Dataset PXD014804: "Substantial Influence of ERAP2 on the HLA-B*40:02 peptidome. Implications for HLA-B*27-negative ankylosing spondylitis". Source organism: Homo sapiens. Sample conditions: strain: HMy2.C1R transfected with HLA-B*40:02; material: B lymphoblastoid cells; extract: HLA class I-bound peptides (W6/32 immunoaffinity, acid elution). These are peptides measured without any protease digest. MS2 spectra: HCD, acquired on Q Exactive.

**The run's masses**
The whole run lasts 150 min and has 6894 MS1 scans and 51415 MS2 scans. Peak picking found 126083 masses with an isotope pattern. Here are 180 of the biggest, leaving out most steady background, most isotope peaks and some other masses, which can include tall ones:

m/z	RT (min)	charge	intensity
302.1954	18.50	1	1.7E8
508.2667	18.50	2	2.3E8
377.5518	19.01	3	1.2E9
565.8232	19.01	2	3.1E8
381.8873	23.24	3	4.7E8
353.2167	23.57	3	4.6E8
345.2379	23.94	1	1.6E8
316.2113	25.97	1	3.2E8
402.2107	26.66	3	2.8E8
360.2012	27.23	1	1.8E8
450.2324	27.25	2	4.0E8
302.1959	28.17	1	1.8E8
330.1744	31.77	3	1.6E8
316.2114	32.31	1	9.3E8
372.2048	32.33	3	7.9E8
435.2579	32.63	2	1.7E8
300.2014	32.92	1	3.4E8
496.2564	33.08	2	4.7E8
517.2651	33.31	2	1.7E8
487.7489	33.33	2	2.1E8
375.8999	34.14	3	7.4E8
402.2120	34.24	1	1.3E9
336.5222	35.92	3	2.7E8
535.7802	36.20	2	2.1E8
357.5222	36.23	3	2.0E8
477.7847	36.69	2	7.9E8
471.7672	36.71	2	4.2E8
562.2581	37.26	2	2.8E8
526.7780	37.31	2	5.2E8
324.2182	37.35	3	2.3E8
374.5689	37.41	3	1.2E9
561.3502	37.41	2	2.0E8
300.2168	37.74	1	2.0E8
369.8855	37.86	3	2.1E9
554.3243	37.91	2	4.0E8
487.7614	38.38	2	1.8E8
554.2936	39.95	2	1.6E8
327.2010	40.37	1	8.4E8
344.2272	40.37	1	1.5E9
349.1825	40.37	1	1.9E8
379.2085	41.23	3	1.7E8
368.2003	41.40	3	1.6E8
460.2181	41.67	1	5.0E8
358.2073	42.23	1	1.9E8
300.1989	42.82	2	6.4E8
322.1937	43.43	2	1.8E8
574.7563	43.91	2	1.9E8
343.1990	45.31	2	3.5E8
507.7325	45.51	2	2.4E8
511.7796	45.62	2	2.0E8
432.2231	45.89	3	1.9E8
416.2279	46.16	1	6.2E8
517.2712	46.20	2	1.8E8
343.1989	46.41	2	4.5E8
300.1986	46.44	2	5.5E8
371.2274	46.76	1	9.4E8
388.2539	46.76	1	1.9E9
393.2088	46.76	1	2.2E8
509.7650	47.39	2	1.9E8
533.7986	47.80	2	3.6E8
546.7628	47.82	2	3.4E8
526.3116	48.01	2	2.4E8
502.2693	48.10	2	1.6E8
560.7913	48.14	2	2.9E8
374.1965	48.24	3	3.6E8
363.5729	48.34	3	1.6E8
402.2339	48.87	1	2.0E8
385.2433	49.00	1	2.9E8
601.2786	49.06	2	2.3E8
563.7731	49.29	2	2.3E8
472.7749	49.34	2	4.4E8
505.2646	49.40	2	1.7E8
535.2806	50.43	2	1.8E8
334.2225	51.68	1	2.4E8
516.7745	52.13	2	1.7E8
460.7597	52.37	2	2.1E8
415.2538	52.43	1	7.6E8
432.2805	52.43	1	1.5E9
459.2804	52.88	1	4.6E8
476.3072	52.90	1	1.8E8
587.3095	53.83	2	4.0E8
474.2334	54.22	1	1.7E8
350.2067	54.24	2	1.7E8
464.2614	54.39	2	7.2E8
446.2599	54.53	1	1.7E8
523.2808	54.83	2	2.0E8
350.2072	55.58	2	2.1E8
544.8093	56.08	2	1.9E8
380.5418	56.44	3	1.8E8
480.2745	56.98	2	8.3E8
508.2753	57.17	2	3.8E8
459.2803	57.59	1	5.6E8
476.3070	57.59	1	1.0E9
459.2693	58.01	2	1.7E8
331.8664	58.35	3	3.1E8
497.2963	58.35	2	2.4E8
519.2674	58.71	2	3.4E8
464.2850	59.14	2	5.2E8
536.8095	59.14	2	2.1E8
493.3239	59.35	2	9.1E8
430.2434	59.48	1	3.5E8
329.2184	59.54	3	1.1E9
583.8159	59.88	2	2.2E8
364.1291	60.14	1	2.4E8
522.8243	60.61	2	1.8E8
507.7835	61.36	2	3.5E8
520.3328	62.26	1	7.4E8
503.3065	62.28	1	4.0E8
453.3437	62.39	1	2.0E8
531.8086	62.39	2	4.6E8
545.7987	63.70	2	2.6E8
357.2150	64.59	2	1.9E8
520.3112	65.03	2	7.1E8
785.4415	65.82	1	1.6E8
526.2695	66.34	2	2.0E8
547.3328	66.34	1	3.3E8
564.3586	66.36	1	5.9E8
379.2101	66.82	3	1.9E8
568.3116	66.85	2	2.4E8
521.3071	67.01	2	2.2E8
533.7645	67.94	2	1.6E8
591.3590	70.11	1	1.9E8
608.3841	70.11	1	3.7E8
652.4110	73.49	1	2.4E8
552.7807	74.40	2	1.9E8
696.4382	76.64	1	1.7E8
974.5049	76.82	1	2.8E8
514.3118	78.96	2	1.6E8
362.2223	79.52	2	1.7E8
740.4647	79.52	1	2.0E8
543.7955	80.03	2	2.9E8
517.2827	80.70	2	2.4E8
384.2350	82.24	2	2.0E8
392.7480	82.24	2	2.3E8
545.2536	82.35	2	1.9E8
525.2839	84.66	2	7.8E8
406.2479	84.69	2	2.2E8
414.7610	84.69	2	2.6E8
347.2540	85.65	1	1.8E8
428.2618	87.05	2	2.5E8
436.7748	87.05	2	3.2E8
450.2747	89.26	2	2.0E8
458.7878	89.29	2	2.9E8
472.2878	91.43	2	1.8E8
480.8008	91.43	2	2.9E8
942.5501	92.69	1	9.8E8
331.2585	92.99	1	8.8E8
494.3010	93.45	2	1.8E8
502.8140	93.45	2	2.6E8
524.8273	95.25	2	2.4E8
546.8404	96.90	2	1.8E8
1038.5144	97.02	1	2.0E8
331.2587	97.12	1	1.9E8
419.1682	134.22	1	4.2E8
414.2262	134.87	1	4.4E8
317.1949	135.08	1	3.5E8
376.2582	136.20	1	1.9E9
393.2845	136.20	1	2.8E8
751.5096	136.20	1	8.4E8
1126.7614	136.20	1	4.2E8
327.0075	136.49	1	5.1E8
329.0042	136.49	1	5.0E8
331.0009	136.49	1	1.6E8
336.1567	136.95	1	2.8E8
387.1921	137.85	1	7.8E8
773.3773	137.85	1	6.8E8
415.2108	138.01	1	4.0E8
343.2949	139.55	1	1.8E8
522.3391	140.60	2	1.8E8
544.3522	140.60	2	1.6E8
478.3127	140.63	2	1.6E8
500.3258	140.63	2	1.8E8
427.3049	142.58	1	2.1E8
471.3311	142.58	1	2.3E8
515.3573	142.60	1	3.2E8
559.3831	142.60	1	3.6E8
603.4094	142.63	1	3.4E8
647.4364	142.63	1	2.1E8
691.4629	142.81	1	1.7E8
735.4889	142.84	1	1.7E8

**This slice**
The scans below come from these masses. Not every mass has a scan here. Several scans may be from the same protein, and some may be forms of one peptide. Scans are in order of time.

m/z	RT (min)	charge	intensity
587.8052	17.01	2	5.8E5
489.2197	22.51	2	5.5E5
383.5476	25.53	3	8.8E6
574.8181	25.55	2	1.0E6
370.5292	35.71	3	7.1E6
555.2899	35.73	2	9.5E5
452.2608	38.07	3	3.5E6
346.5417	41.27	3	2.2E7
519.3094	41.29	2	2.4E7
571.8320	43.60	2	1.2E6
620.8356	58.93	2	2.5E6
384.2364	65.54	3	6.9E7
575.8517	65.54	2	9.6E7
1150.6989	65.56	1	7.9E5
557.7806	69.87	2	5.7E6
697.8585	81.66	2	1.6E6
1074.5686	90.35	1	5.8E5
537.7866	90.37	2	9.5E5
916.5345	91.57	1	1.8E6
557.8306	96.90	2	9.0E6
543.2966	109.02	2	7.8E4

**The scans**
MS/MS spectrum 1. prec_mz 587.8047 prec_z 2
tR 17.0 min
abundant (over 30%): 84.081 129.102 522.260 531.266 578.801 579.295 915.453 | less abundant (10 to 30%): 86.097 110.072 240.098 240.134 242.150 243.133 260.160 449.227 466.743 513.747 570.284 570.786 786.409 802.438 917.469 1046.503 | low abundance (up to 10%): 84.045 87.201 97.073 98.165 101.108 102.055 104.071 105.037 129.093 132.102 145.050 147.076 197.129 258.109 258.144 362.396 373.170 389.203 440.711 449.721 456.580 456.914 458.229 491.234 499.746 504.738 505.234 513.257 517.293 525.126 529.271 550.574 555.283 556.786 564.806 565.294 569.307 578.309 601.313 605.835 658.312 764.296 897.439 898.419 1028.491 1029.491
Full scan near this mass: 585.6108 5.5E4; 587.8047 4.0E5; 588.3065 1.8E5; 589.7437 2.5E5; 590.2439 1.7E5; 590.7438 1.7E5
Proposed peptide: KEDREKEQL, probability 0.99
From: Transcription initiation factor TFIID subunit 7 (TAF7, Q15545)
Explained peaks: p-NH3++ (579.295), b8++ (522.260), K-NH3 immonium (84.081), p-H2O++ (578.801), b7 (915.453), b8-NH3++ (513.747), b6 (786.409), y7 (917.469), y8 (1046.503), b2-H2O (240.134), y2-NH3 (243.133), y2-H2O (242.150), b7-H2O++ (449.227), y2 (260.160), L/I immonium (86.097), EQ-H2O internal (240.098), y6 (802.438), b7++ (458.229), b7-NH3++ (449.721), y1 (132.102), b3 (373.170), E-H2O immonium (84.045), b5 (658.312), E immonium (102.055), b2 (258.144), b7-NH3 (898.419), b8-H2O++ (513.257), b4 (529.271), y8-NH3 (1029.491), EQ internal (258.109), b7-H2O (897.439), y4 (517.293), y8-H2O (1028.491), a1 (101.108), y3 (389.203)

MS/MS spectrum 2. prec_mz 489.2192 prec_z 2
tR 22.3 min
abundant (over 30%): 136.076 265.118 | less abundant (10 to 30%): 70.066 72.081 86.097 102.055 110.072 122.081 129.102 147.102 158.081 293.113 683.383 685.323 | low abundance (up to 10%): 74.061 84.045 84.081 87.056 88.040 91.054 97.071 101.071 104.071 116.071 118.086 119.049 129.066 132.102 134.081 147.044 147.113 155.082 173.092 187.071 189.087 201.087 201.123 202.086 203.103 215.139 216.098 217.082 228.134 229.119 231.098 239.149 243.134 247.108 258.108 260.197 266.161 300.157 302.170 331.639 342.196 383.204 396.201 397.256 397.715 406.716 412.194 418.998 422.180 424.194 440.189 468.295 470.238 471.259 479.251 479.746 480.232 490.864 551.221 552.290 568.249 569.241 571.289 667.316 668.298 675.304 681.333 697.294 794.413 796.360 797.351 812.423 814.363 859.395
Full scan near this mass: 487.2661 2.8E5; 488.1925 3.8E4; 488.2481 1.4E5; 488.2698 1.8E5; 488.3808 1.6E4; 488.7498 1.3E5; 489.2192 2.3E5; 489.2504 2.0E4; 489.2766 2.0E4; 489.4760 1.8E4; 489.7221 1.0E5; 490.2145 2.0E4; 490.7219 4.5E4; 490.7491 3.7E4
Proposed peptide: YENTSHQV, probability 0.99
From: Formin-like protein 3 (FMNL3, Q8IVF7)
Explained peaks: Y immonium (136.076), a2 (265.118), b2 (293.113), y6 (685.323), V immonium (72.081), H immonium (110.072), E immonium (102.055), E-H2O immonium (84.045), y6-NH3 (668.298), Q immonium (101.071), y4 (470.238), y7 (814.363), y3 (383.204), y2-H2O (228.134), TS internal (189.087), T immonium (74.061), y7-H2O (796.360), y1 (118.086), y5 (571.289), NTSH internal (440.189), y2-NH3 (229.119), y7-NH3 (797.351), y6-H2O (667.316), NT internal (216.098), N immonium (87.056)
Apparently also in the isolation window: YESQAHKL, charge 2, m/z 488.25; its peaks: y1 (132.102), y2 (260.197), y3 (397.256), y4 (468.295), y6 (683.383), y7 (812.423)

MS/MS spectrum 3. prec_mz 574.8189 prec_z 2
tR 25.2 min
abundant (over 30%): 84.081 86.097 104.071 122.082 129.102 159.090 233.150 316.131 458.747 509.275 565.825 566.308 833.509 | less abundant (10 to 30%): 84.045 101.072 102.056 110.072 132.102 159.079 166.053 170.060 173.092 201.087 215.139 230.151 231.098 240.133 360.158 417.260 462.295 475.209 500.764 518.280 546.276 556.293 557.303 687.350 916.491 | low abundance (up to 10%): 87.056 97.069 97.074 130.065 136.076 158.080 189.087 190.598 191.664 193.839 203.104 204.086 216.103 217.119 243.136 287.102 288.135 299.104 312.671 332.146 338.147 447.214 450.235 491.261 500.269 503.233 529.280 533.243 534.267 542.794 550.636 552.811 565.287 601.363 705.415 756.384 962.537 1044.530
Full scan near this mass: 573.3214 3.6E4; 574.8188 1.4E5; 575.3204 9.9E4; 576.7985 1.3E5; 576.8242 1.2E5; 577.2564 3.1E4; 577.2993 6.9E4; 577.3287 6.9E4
Proposed peptide: WEKKDTKTL, probability 0.99
From: Intermembrane lipid transfer protein VPS13A (VPS13A, Q96RL7)
Explained peaks: L/I immonium (86.097), y2 (233.150), p-NH3++ (566.308), b7++ (458.747), K-NH3 immonium (84.081), b8++ (509.275), y7 (833.509), W immonium (159.090), b2 (316.131), E immonium (102.056), b7 (916.491), y2-H2O (215.139), y1 (132.102), y7++ (417.260), TK internal (230.151), E-H2O immonium (84.045), y4 (462.295), b8-NH3++ (500.764), b5 (687.350), y6 (705.415), b8-H2O++ (500.269), a2 (288.135), y8 (962.537), b7-NH3++ (450.235)

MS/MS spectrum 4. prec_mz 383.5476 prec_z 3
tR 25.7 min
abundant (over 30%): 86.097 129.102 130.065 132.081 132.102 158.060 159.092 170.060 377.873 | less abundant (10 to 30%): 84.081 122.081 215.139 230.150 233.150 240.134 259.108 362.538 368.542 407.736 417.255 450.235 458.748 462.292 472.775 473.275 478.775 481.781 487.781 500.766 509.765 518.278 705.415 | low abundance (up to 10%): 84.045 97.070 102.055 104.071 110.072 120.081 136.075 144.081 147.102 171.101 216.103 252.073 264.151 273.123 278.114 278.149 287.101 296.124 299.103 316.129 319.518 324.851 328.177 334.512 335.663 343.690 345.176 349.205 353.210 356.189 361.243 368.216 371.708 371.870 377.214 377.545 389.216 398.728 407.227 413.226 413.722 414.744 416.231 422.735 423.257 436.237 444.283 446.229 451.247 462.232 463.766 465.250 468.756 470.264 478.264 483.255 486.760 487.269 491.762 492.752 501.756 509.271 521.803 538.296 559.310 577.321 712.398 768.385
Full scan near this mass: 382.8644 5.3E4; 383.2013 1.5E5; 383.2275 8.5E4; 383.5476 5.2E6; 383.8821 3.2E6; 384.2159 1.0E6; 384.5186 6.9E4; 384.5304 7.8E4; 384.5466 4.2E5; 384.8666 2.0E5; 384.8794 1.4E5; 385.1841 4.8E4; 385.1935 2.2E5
The same neutral mass as scan 3, in a different charge state and at about the same time. Shared peaks include that scan's b2, b7++, b8++, y1, y2, y4, y6 and y7++.
Proposed peptide: WEKKDTKTL, probability 0.99
From: Intermembrane lipid transfer protein VPS13A (VPS13A, Q96RL7)
Explained peaks: L/I immonium (86.097), W immonium (159.092), p-NH3+++ (377.873), y1 (132.102), K-NH3 immonium (84.081), KKDT internal (473.275), y2 (233.150), y8-H2O++ (472.775), y8++ (481.781), y4 (462.292), b7++ (458.748), TK internal (230.150), b7-NH3++ (450.235), y7++ (417.255), y2-H2O (215.139), y6 (705.415), y5 (577.321), y6++ (353.210), E-H2O immonium (84.045), E immonium (102.055), b5-NH3++ (335.663), b8++ (509.271), p-H2O+++ (377.545), a3 (416.231), b4-NH3++ (278.149), y3 (361.243), b2 (316.129), y5-H2O (559.310), y4-H2O (444.283), KDT internal (345.176)

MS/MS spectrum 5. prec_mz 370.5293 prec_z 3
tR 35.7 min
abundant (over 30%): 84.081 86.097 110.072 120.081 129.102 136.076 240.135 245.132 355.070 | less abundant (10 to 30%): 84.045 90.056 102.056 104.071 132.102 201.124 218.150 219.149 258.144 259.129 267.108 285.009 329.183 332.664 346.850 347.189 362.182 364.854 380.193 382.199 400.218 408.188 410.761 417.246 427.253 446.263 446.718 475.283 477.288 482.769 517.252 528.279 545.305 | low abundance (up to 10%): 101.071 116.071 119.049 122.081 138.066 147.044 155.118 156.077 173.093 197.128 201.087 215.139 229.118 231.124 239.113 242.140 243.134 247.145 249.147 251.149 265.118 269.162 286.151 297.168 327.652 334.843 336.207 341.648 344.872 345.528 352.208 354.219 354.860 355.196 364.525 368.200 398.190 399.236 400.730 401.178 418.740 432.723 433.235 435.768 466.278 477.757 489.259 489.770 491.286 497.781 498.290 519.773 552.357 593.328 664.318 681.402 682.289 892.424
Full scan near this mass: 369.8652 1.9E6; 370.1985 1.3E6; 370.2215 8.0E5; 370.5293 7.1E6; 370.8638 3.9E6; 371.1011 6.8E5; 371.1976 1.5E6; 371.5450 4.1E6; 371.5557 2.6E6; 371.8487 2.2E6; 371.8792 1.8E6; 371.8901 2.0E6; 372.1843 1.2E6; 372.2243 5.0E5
Proposed peptide: HELHFVEKA, probability 0.99
From: Formin-like protein 3 (FMNL3, Q8IVF7)
Explained peaks: H immonium (110.072), L/I immonium (86.097), F immonium (120.081), K-NH3 immonium (84.081), b4 (517.252), b4++ (259.129), b5++ (332.664), E-H2O immonium (84.045), p-NH3+++ (364.854), b3 (380.193), y1 (90.056), b2 (267.108), y2 (218.150), y3 (347.189), b3-H2O (362.182), b7++ (446.718), E immonium (102.056), b6++ (382.199), y4 (446.263), y3-H2O (329.183), y2-NH3 (201.124), a4 (489.259), y5 (593.328), b5 (664.318), p-H2O+++ (364.525), a2 (239.113), y5++ (297.168), y8-H2O++ (477.757), b7 (892.424)

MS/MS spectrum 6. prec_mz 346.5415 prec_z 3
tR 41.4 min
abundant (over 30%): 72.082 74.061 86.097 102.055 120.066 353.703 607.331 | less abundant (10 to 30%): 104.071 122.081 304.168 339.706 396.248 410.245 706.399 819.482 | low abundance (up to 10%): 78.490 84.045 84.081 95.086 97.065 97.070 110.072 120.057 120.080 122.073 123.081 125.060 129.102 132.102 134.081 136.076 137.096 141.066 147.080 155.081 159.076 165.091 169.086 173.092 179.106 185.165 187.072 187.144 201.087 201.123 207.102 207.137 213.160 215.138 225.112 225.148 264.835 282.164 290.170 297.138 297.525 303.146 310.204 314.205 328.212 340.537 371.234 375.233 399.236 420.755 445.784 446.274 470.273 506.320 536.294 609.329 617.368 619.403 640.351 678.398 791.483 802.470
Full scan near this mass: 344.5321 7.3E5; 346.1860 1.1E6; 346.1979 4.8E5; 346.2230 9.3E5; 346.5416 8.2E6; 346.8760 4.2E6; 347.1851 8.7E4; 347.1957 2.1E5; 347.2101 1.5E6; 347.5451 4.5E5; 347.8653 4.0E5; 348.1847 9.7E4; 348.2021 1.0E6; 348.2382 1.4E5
Proposed peptide: AEIRHVLVT, probability 0.99
From: Myosin light polypeptide 6 (MYL6, P60660)
Explained peaks: V immonium (72.082), y1 (120.066), L/I immonium (86.097), T immonium (74.061), b5 (607.331), b6++ (353.703), y1-H2O (102.055), b6 (706.399), b7++ (410.245), b7 (819.482), b5++ (304.168), VL-CO internal (185.165), a2 (173.092), b2 (201.087), H immonium (110.072), E-H2O immonium (84.045), y2-H2O (201.123), p-H2O+++ (340.537), IRHV internal (506.320), VL internal (213.160), a7 (791.483), b4 (470.273), EIR internal (399.236), y3-H2O (314.205), EIRH internal (536.294)

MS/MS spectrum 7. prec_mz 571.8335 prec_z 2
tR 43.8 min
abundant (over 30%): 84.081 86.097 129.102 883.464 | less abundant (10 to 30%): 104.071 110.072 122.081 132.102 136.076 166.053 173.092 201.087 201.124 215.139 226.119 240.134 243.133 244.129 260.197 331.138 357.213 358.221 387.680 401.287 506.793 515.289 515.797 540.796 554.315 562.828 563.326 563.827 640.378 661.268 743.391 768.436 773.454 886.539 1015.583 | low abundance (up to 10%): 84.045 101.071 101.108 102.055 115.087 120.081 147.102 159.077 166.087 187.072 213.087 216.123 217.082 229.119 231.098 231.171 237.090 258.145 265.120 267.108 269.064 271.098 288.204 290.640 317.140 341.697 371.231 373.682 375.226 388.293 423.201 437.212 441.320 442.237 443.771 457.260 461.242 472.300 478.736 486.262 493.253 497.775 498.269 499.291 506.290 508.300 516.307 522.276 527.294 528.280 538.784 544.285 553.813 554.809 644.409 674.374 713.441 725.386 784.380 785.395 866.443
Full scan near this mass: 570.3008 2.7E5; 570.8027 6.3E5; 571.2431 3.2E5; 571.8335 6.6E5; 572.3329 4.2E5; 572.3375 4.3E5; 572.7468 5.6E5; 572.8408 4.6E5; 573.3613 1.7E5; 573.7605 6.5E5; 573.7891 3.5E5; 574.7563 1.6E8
Proposed peptide: LERQLQDKL, probability 0.90
From: Transcription initiation factor TFIID subunit 7 (TAF7, Q15545)
Explained peaks: L/I immonium (86.097), b7 (883.464), K-NH3 immonium (84.081), y8++ (515.289), b6 (768.436), y2 (260.197), y1 (132.102), a2 (215.139), p-H2O++ (562.828), b5 (640.378), b2 (243.133), y3-H2O (357.213), E immonium (102.055), E-H2O immonium (84.045), y3 (375.226), Q immonium (101.071), b4 (527.294), b8-NH3++ (497.775), b7-NH3 (866.443), K immonium (101.108), b7++ (442.237)
Apparently also in the isolation window: KEIEKDLRL, charge 2, m/z 572.34; its peaks: b2 (258.145), y2 (288.204), b3 (371.231), y3 (401.287), y5 (644.409), b6 (743.391), y6 (773.454), y7 (886.539), y8 (1015.583)

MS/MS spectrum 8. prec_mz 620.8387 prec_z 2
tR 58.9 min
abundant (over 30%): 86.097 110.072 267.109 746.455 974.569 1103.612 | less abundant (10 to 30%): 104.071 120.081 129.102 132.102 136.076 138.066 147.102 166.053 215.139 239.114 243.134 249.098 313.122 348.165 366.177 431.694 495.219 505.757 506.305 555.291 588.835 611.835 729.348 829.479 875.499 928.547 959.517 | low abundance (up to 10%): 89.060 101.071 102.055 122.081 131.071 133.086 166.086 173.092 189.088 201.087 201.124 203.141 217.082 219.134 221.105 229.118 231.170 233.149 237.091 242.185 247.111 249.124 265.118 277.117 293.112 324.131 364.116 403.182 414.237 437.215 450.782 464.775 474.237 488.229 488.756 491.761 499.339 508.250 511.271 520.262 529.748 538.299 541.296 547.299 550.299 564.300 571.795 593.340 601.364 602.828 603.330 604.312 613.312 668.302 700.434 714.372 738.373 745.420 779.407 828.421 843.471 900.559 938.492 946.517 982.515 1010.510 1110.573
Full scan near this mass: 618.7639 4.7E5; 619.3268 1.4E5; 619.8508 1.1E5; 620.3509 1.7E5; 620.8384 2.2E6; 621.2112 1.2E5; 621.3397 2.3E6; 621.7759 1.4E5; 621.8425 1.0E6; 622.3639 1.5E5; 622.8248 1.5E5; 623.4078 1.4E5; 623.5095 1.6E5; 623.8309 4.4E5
Proposed peptide: HEVEPRYVVL, probability 0.95
From: DNA repair endonuclease XPF (ERCC4, Q92889)
Explained peaks: H immonium (110.072), b2 (267.109), y8 (974.569), L/I immonium (86.097), y9 (1103.612), y6 (746.455), b9++ (555.291), a2 (239.114), y1 (132.102), y7 (875.499), b8++ (505.757), b2-H2O (249.098), b4 (495.219), Y immonium (136.076), p-H2O++ (611.835), b3 (366.177), b3-H2O (348.165), EV internal (229.118), y2 (231.170), E immonium (102.055), b8 (1010.510), EV-CO internal (201.124), a8 (982.515)

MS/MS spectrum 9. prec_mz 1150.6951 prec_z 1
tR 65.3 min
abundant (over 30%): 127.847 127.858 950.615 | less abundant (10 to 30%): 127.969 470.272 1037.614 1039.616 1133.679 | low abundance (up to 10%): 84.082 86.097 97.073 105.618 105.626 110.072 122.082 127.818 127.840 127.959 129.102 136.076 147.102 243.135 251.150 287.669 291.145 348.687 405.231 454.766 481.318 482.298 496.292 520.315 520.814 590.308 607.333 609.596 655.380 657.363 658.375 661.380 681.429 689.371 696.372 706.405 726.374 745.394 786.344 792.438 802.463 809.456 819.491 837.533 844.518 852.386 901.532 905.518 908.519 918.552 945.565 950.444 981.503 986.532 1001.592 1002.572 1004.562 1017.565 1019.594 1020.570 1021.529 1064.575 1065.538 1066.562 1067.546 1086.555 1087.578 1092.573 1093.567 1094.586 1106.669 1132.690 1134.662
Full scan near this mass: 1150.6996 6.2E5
Relative to scan 6, the neutral mass is about 113.09 Da heavier. The peaks in common include that scan's b4, b5, b6 and b7.
Proposed peptide: AEIRHVLVTL, probability 0.99
From: Myosin light polypeptide 6 (MYL6, P60660)
Explained peaks: y8 (950.615), p-NH3 (1133.679), b4 (470.272), b6-NH3 (689.371), b8-NH3 (901.532), p-H2O (1132.690), b7-NH3 (802.463), b9 (1019.594), y6 (681.429), b5-NH3 (590.308), b8 (918.552), b9-NH3 (1002.572), b6 (706.405), L/I immonium (86.097), b5 (607.333), H immonium (110.072), y7 (837.533), b7 (819.491), b9-H2O (1001.592), EI internal (243.135)

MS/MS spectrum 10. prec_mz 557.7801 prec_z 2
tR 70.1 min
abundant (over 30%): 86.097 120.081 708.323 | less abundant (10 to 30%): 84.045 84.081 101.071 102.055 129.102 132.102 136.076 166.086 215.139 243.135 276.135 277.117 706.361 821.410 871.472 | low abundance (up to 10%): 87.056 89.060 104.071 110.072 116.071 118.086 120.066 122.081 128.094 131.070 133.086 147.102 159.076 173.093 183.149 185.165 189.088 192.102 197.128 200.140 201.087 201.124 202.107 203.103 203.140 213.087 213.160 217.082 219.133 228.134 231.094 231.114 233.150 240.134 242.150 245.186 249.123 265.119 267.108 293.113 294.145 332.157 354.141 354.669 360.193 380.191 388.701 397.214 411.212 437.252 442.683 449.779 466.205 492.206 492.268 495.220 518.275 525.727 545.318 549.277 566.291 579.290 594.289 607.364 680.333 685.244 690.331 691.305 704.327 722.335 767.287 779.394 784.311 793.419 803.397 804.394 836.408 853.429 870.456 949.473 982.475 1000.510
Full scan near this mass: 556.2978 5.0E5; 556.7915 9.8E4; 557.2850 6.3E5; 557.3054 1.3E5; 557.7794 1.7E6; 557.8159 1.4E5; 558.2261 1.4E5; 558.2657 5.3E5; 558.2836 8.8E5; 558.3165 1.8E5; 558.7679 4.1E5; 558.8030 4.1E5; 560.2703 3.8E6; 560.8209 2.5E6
Proposed peptide: LEHDVNIQF, probability 0.99
From: Vigilin (HDLBP, Q00341)
Explained peaks: L/I immonium (86.097), F immonium (120.081), b2 (243.135), y1 (166.086), y2-NH3 (277.117), Q immonium (101.071), b7 (821.410), E-H2O immonium (84.045), E immonium (102.055), y2-H2O (276.135), a2 (215.139), b5 (594.289), H immonium (110.072), y2 (294.145), b6++ (354.669), b8 (949.473), b4 (495.220), b6-NH3 (691.305), b7++ (411.212), IQ internal (242.150), HDVN internal (466.205), NI internal (228.134), a7 (793.419), b3 (380.191), b7-NH3 (804.394), N immonium (87.056), EH internal (267.108), NI-CO internal (200.140), a5 (566.291)

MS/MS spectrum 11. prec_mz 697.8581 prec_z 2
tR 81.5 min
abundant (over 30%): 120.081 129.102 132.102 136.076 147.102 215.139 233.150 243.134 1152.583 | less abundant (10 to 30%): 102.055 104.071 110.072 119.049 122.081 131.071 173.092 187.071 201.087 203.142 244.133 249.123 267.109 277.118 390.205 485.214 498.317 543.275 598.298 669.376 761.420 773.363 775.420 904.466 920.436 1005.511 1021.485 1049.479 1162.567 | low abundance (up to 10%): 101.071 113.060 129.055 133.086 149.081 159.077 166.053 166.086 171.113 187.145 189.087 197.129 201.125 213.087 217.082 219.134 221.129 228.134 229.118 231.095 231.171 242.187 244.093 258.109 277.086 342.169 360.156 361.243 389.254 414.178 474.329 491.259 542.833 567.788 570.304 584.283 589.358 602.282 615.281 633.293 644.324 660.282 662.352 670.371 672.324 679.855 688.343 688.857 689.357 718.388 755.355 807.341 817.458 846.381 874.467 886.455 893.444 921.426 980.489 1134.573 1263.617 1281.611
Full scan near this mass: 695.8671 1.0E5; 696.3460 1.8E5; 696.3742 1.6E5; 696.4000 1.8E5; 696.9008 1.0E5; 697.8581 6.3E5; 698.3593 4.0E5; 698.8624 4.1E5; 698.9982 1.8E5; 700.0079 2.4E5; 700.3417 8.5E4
Proposed peptide: IEFTEGEDKITL, probability 0.99
From: Vigilin (HDLBP, Q00341)
Explained peaks: b2 (243.134), a2 (215.139), F immonium (120.081), y2 (233.150), y1 (132.102), y10 (1152.583), y7 (775.420), b10 (1162.567), y9 (1005.511), E immonium (102.055), y8 (904.466), b9 (1049.479), b3 (390.205), a9 (1021.485), b11 (1263.617), y10-H2O++ (567.788), y10-H2O (1134.573), y4 (474.329), y5 (589.358), p-H2O++ isotope (689.357), b4 (491.259), y8-H2O (886.455), y11 (1281.611), b5-H2O (602.282), p-H2O++ (688.857), y6 (718.388)

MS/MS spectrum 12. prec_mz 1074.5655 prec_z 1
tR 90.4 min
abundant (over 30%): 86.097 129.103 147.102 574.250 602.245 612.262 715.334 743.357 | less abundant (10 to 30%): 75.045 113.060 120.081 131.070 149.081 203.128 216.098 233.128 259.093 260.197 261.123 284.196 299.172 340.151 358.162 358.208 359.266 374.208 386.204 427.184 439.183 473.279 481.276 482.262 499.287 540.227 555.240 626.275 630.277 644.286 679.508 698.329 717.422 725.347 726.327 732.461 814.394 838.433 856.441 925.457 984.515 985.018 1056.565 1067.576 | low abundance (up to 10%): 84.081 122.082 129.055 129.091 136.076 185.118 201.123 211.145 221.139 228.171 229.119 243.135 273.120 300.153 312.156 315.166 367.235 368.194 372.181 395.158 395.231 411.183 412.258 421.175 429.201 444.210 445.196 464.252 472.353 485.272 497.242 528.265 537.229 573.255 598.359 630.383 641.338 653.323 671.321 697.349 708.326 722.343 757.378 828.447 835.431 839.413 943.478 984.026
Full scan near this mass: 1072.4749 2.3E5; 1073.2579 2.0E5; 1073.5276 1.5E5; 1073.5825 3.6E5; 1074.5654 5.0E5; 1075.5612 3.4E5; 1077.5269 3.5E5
Proposed peptide: EEVSQGLLSL, probability 0.99
From: Kinetochore protein Spc24 (SPC24, Q8NBT2)
Explained peaks: b6-H2O (612.262), b7 (743.357), L/I immonium (86.097), b7-H2O (725.347), b6 (630.277), SQGL internal (386.204), b8 (856.441), b2 (259.093), b3 (358.162), b8-H2O (838.433), b7-NH3 (726.327), b5-H2O (555.240), QGL internal (299.172), GLL internal (284.196), y7 (717.422), b9-H2O (925.457), p-H2O (1056.565), b8-NH3 (839.413), b5 (573.255), SQG internal (273.120), y6 (630.383), y2-H2O (201.123), VSQ internal (315.166), EVSQ internal (444.210), b4 (445.196), b9 (943.478), a8 (828.447), QGLL internal (412.258)

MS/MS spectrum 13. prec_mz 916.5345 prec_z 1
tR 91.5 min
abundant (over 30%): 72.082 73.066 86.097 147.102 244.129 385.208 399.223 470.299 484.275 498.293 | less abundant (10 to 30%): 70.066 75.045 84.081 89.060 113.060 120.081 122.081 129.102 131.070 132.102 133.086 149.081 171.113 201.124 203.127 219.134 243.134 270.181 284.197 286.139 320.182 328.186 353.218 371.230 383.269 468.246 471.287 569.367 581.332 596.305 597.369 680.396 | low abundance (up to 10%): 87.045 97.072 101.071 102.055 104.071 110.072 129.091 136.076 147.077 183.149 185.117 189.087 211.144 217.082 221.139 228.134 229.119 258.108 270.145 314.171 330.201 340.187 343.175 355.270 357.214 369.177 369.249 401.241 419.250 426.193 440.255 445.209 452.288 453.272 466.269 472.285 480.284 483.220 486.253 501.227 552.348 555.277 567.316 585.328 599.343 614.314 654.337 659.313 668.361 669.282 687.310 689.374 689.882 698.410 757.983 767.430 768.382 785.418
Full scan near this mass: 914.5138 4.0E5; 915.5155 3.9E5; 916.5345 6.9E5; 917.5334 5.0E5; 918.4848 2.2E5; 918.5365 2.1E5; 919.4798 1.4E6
Proposed peptide: VDIGIVTSI, probability 0.95
From: Eukaryotic translation initiation factor 5B (EIF5B, O60841)
Explained peaks: b5 (498.293), L/I immonium (86.097), b4 (385.208), DIGI internal (399.223), a5 (470.299), V immonium (72.082), GIVT internal (371.230), y2-H2O (201.124), DIG internal (286.139), GIV internal (270.181), IGI internal (284.197), y2 (219.134), b7-H2O (680.396), b3 (328.186), IGIV internal (383.269), y1 (132.102), y3 (320.182), b8-H2O (767.430), b7 (698.410), y4 (419.250), y4-H2O (401.241), a4 (357.214), b5-H2O (480.284)

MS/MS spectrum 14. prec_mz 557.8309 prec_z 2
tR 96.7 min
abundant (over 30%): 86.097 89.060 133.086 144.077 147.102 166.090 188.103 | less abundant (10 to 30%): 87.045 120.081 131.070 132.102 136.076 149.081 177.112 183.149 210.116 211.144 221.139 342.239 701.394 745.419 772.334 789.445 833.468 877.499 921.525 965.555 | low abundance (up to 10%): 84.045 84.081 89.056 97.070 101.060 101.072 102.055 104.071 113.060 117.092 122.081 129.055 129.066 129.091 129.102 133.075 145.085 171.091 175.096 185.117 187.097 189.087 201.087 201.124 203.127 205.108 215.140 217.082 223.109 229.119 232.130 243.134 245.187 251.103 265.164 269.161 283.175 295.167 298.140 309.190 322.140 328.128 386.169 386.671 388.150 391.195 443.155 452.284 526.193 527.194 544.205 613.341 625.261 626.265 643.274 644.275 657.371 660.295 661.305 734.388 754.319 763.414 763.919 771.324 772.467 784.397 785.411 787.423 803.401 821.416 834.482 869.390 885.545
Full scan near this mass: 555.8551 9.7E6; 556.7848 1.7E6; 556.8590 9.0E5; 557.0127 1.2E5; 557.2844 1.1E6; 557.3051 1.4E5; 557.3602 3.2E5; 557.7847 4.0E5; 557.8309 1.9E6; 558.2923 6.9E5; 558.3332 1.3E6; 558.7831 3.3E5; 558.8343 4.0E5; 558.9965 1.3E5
Proposed peptide: no confident match

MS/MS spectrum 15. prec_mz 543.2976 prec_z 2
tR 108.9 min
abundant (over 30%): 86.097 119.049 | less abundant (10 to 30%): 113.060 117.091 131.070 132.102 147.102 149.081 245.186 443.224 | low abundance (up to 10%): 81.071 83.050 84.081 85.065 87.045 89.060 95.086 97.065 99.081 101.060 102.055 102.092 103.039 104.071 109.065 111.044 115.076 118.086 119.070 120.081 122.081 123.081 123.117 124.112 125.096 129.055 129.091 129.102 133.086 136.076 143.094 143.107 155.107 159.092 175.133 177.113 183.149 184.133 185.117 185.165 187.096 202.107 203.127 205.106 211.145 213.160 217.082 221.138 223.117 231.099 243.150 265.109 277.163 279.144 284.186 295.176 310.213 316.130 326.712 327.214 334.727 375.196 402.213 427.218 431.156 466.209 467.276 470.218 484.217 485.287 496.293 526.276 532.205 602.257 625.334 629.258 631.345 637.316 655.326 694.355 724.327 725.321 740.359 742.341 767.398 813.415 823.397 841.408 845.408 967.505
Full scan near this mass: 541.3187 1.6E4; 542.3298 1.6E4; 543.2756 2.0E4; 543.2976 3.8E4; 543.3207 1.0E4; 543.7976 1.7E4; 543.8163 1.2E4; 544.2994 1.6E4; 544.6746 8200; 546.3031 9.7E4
Proposed peptide: WEDTPLVIL, probability 0.99
From: Plasmanylethanolamine desaturase 1 (PEDS1, A5PLL7)
Explained peaks: L/I immonium (86.097), y2 (245.186), y1 (132.102), b7 (841.408), b6 (742.341), b7-H2O (823.397), PLV internal (310.213), b6-H2O (724.327), b4 (532.205), W immonium (159.092), a7 (813.415), b5 (629.258), b2 (316.130), E immonium (102.055), DTPL internal (427.218), b3 (431.156)

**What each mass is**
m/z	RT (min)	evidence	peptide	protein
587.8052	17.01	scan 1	KEDREKEQL	TAF7
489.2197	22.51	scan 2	YENTSHQV	FMNL3
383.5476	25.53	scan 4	WEKKDTKTL	VPS13A
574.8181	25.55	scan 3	WEKKDTKTL	VPS13A
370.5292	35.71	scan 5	HELHFVEKA	FMNL3
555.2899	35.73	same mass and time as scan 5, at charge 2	HELHFVEKA	FMNL3
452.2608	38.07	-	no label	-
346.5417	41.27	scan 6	AEIRHVLVT	MYL6
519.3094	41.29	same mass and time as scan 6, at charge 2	AEIRHVLVT	MYL6
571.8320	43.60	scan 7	LERQLQDKL	TAF7
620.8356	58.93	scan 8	HEVEPRYVVL	ERCC4
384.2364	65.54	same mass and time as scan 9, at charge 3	AEIRHVLVTL	MYL6
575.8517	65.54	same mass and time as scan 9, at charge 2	AEIRHVLVTL	MYL6
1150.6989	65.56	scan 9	AEIRHVLVTL	MYL6
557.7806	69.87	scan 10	LEHDVNIQF	HDLBP
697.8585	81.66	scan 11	IEFTEGEDKITL	HDLBP
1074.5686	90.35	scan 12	EEVSQGLLSL	SPC24
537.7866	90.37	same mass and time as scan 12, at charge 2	EEVSQGLLSL	SPC24
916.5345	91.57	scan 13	VDIGIVTSI	EIF5B
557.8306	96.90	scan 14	no label	-
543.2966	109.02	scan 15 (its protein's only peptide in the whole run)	WEDTPLVIL	PEDS1 (rests on one peptide)

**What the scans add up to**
- Scans 1 and 7: 2 peptides of Transcription initiation factor TFIID subunit 7 (TAF7, Q15545). These scans cover residues 253-261 and 328-336 of its 349 residues.
- Scans 2 and 5: 2 peptides of Formin-like protein 3 (FMNL3, Q8IVF7). These scans cover residues 444-451 and 828-836 of its 1028 residues.
- Scans 6 and 9: 2 peptides of Myosin light polypeptide 6 (MYL6, P60660). These scans cover residues 107-116 of its 151 residues.
- Scans 10 and 11: 2 peptides of Vigilin (HDLBP, Q00341). These scans cover residues 399-410 and 1080-1088 of its 1268 residues.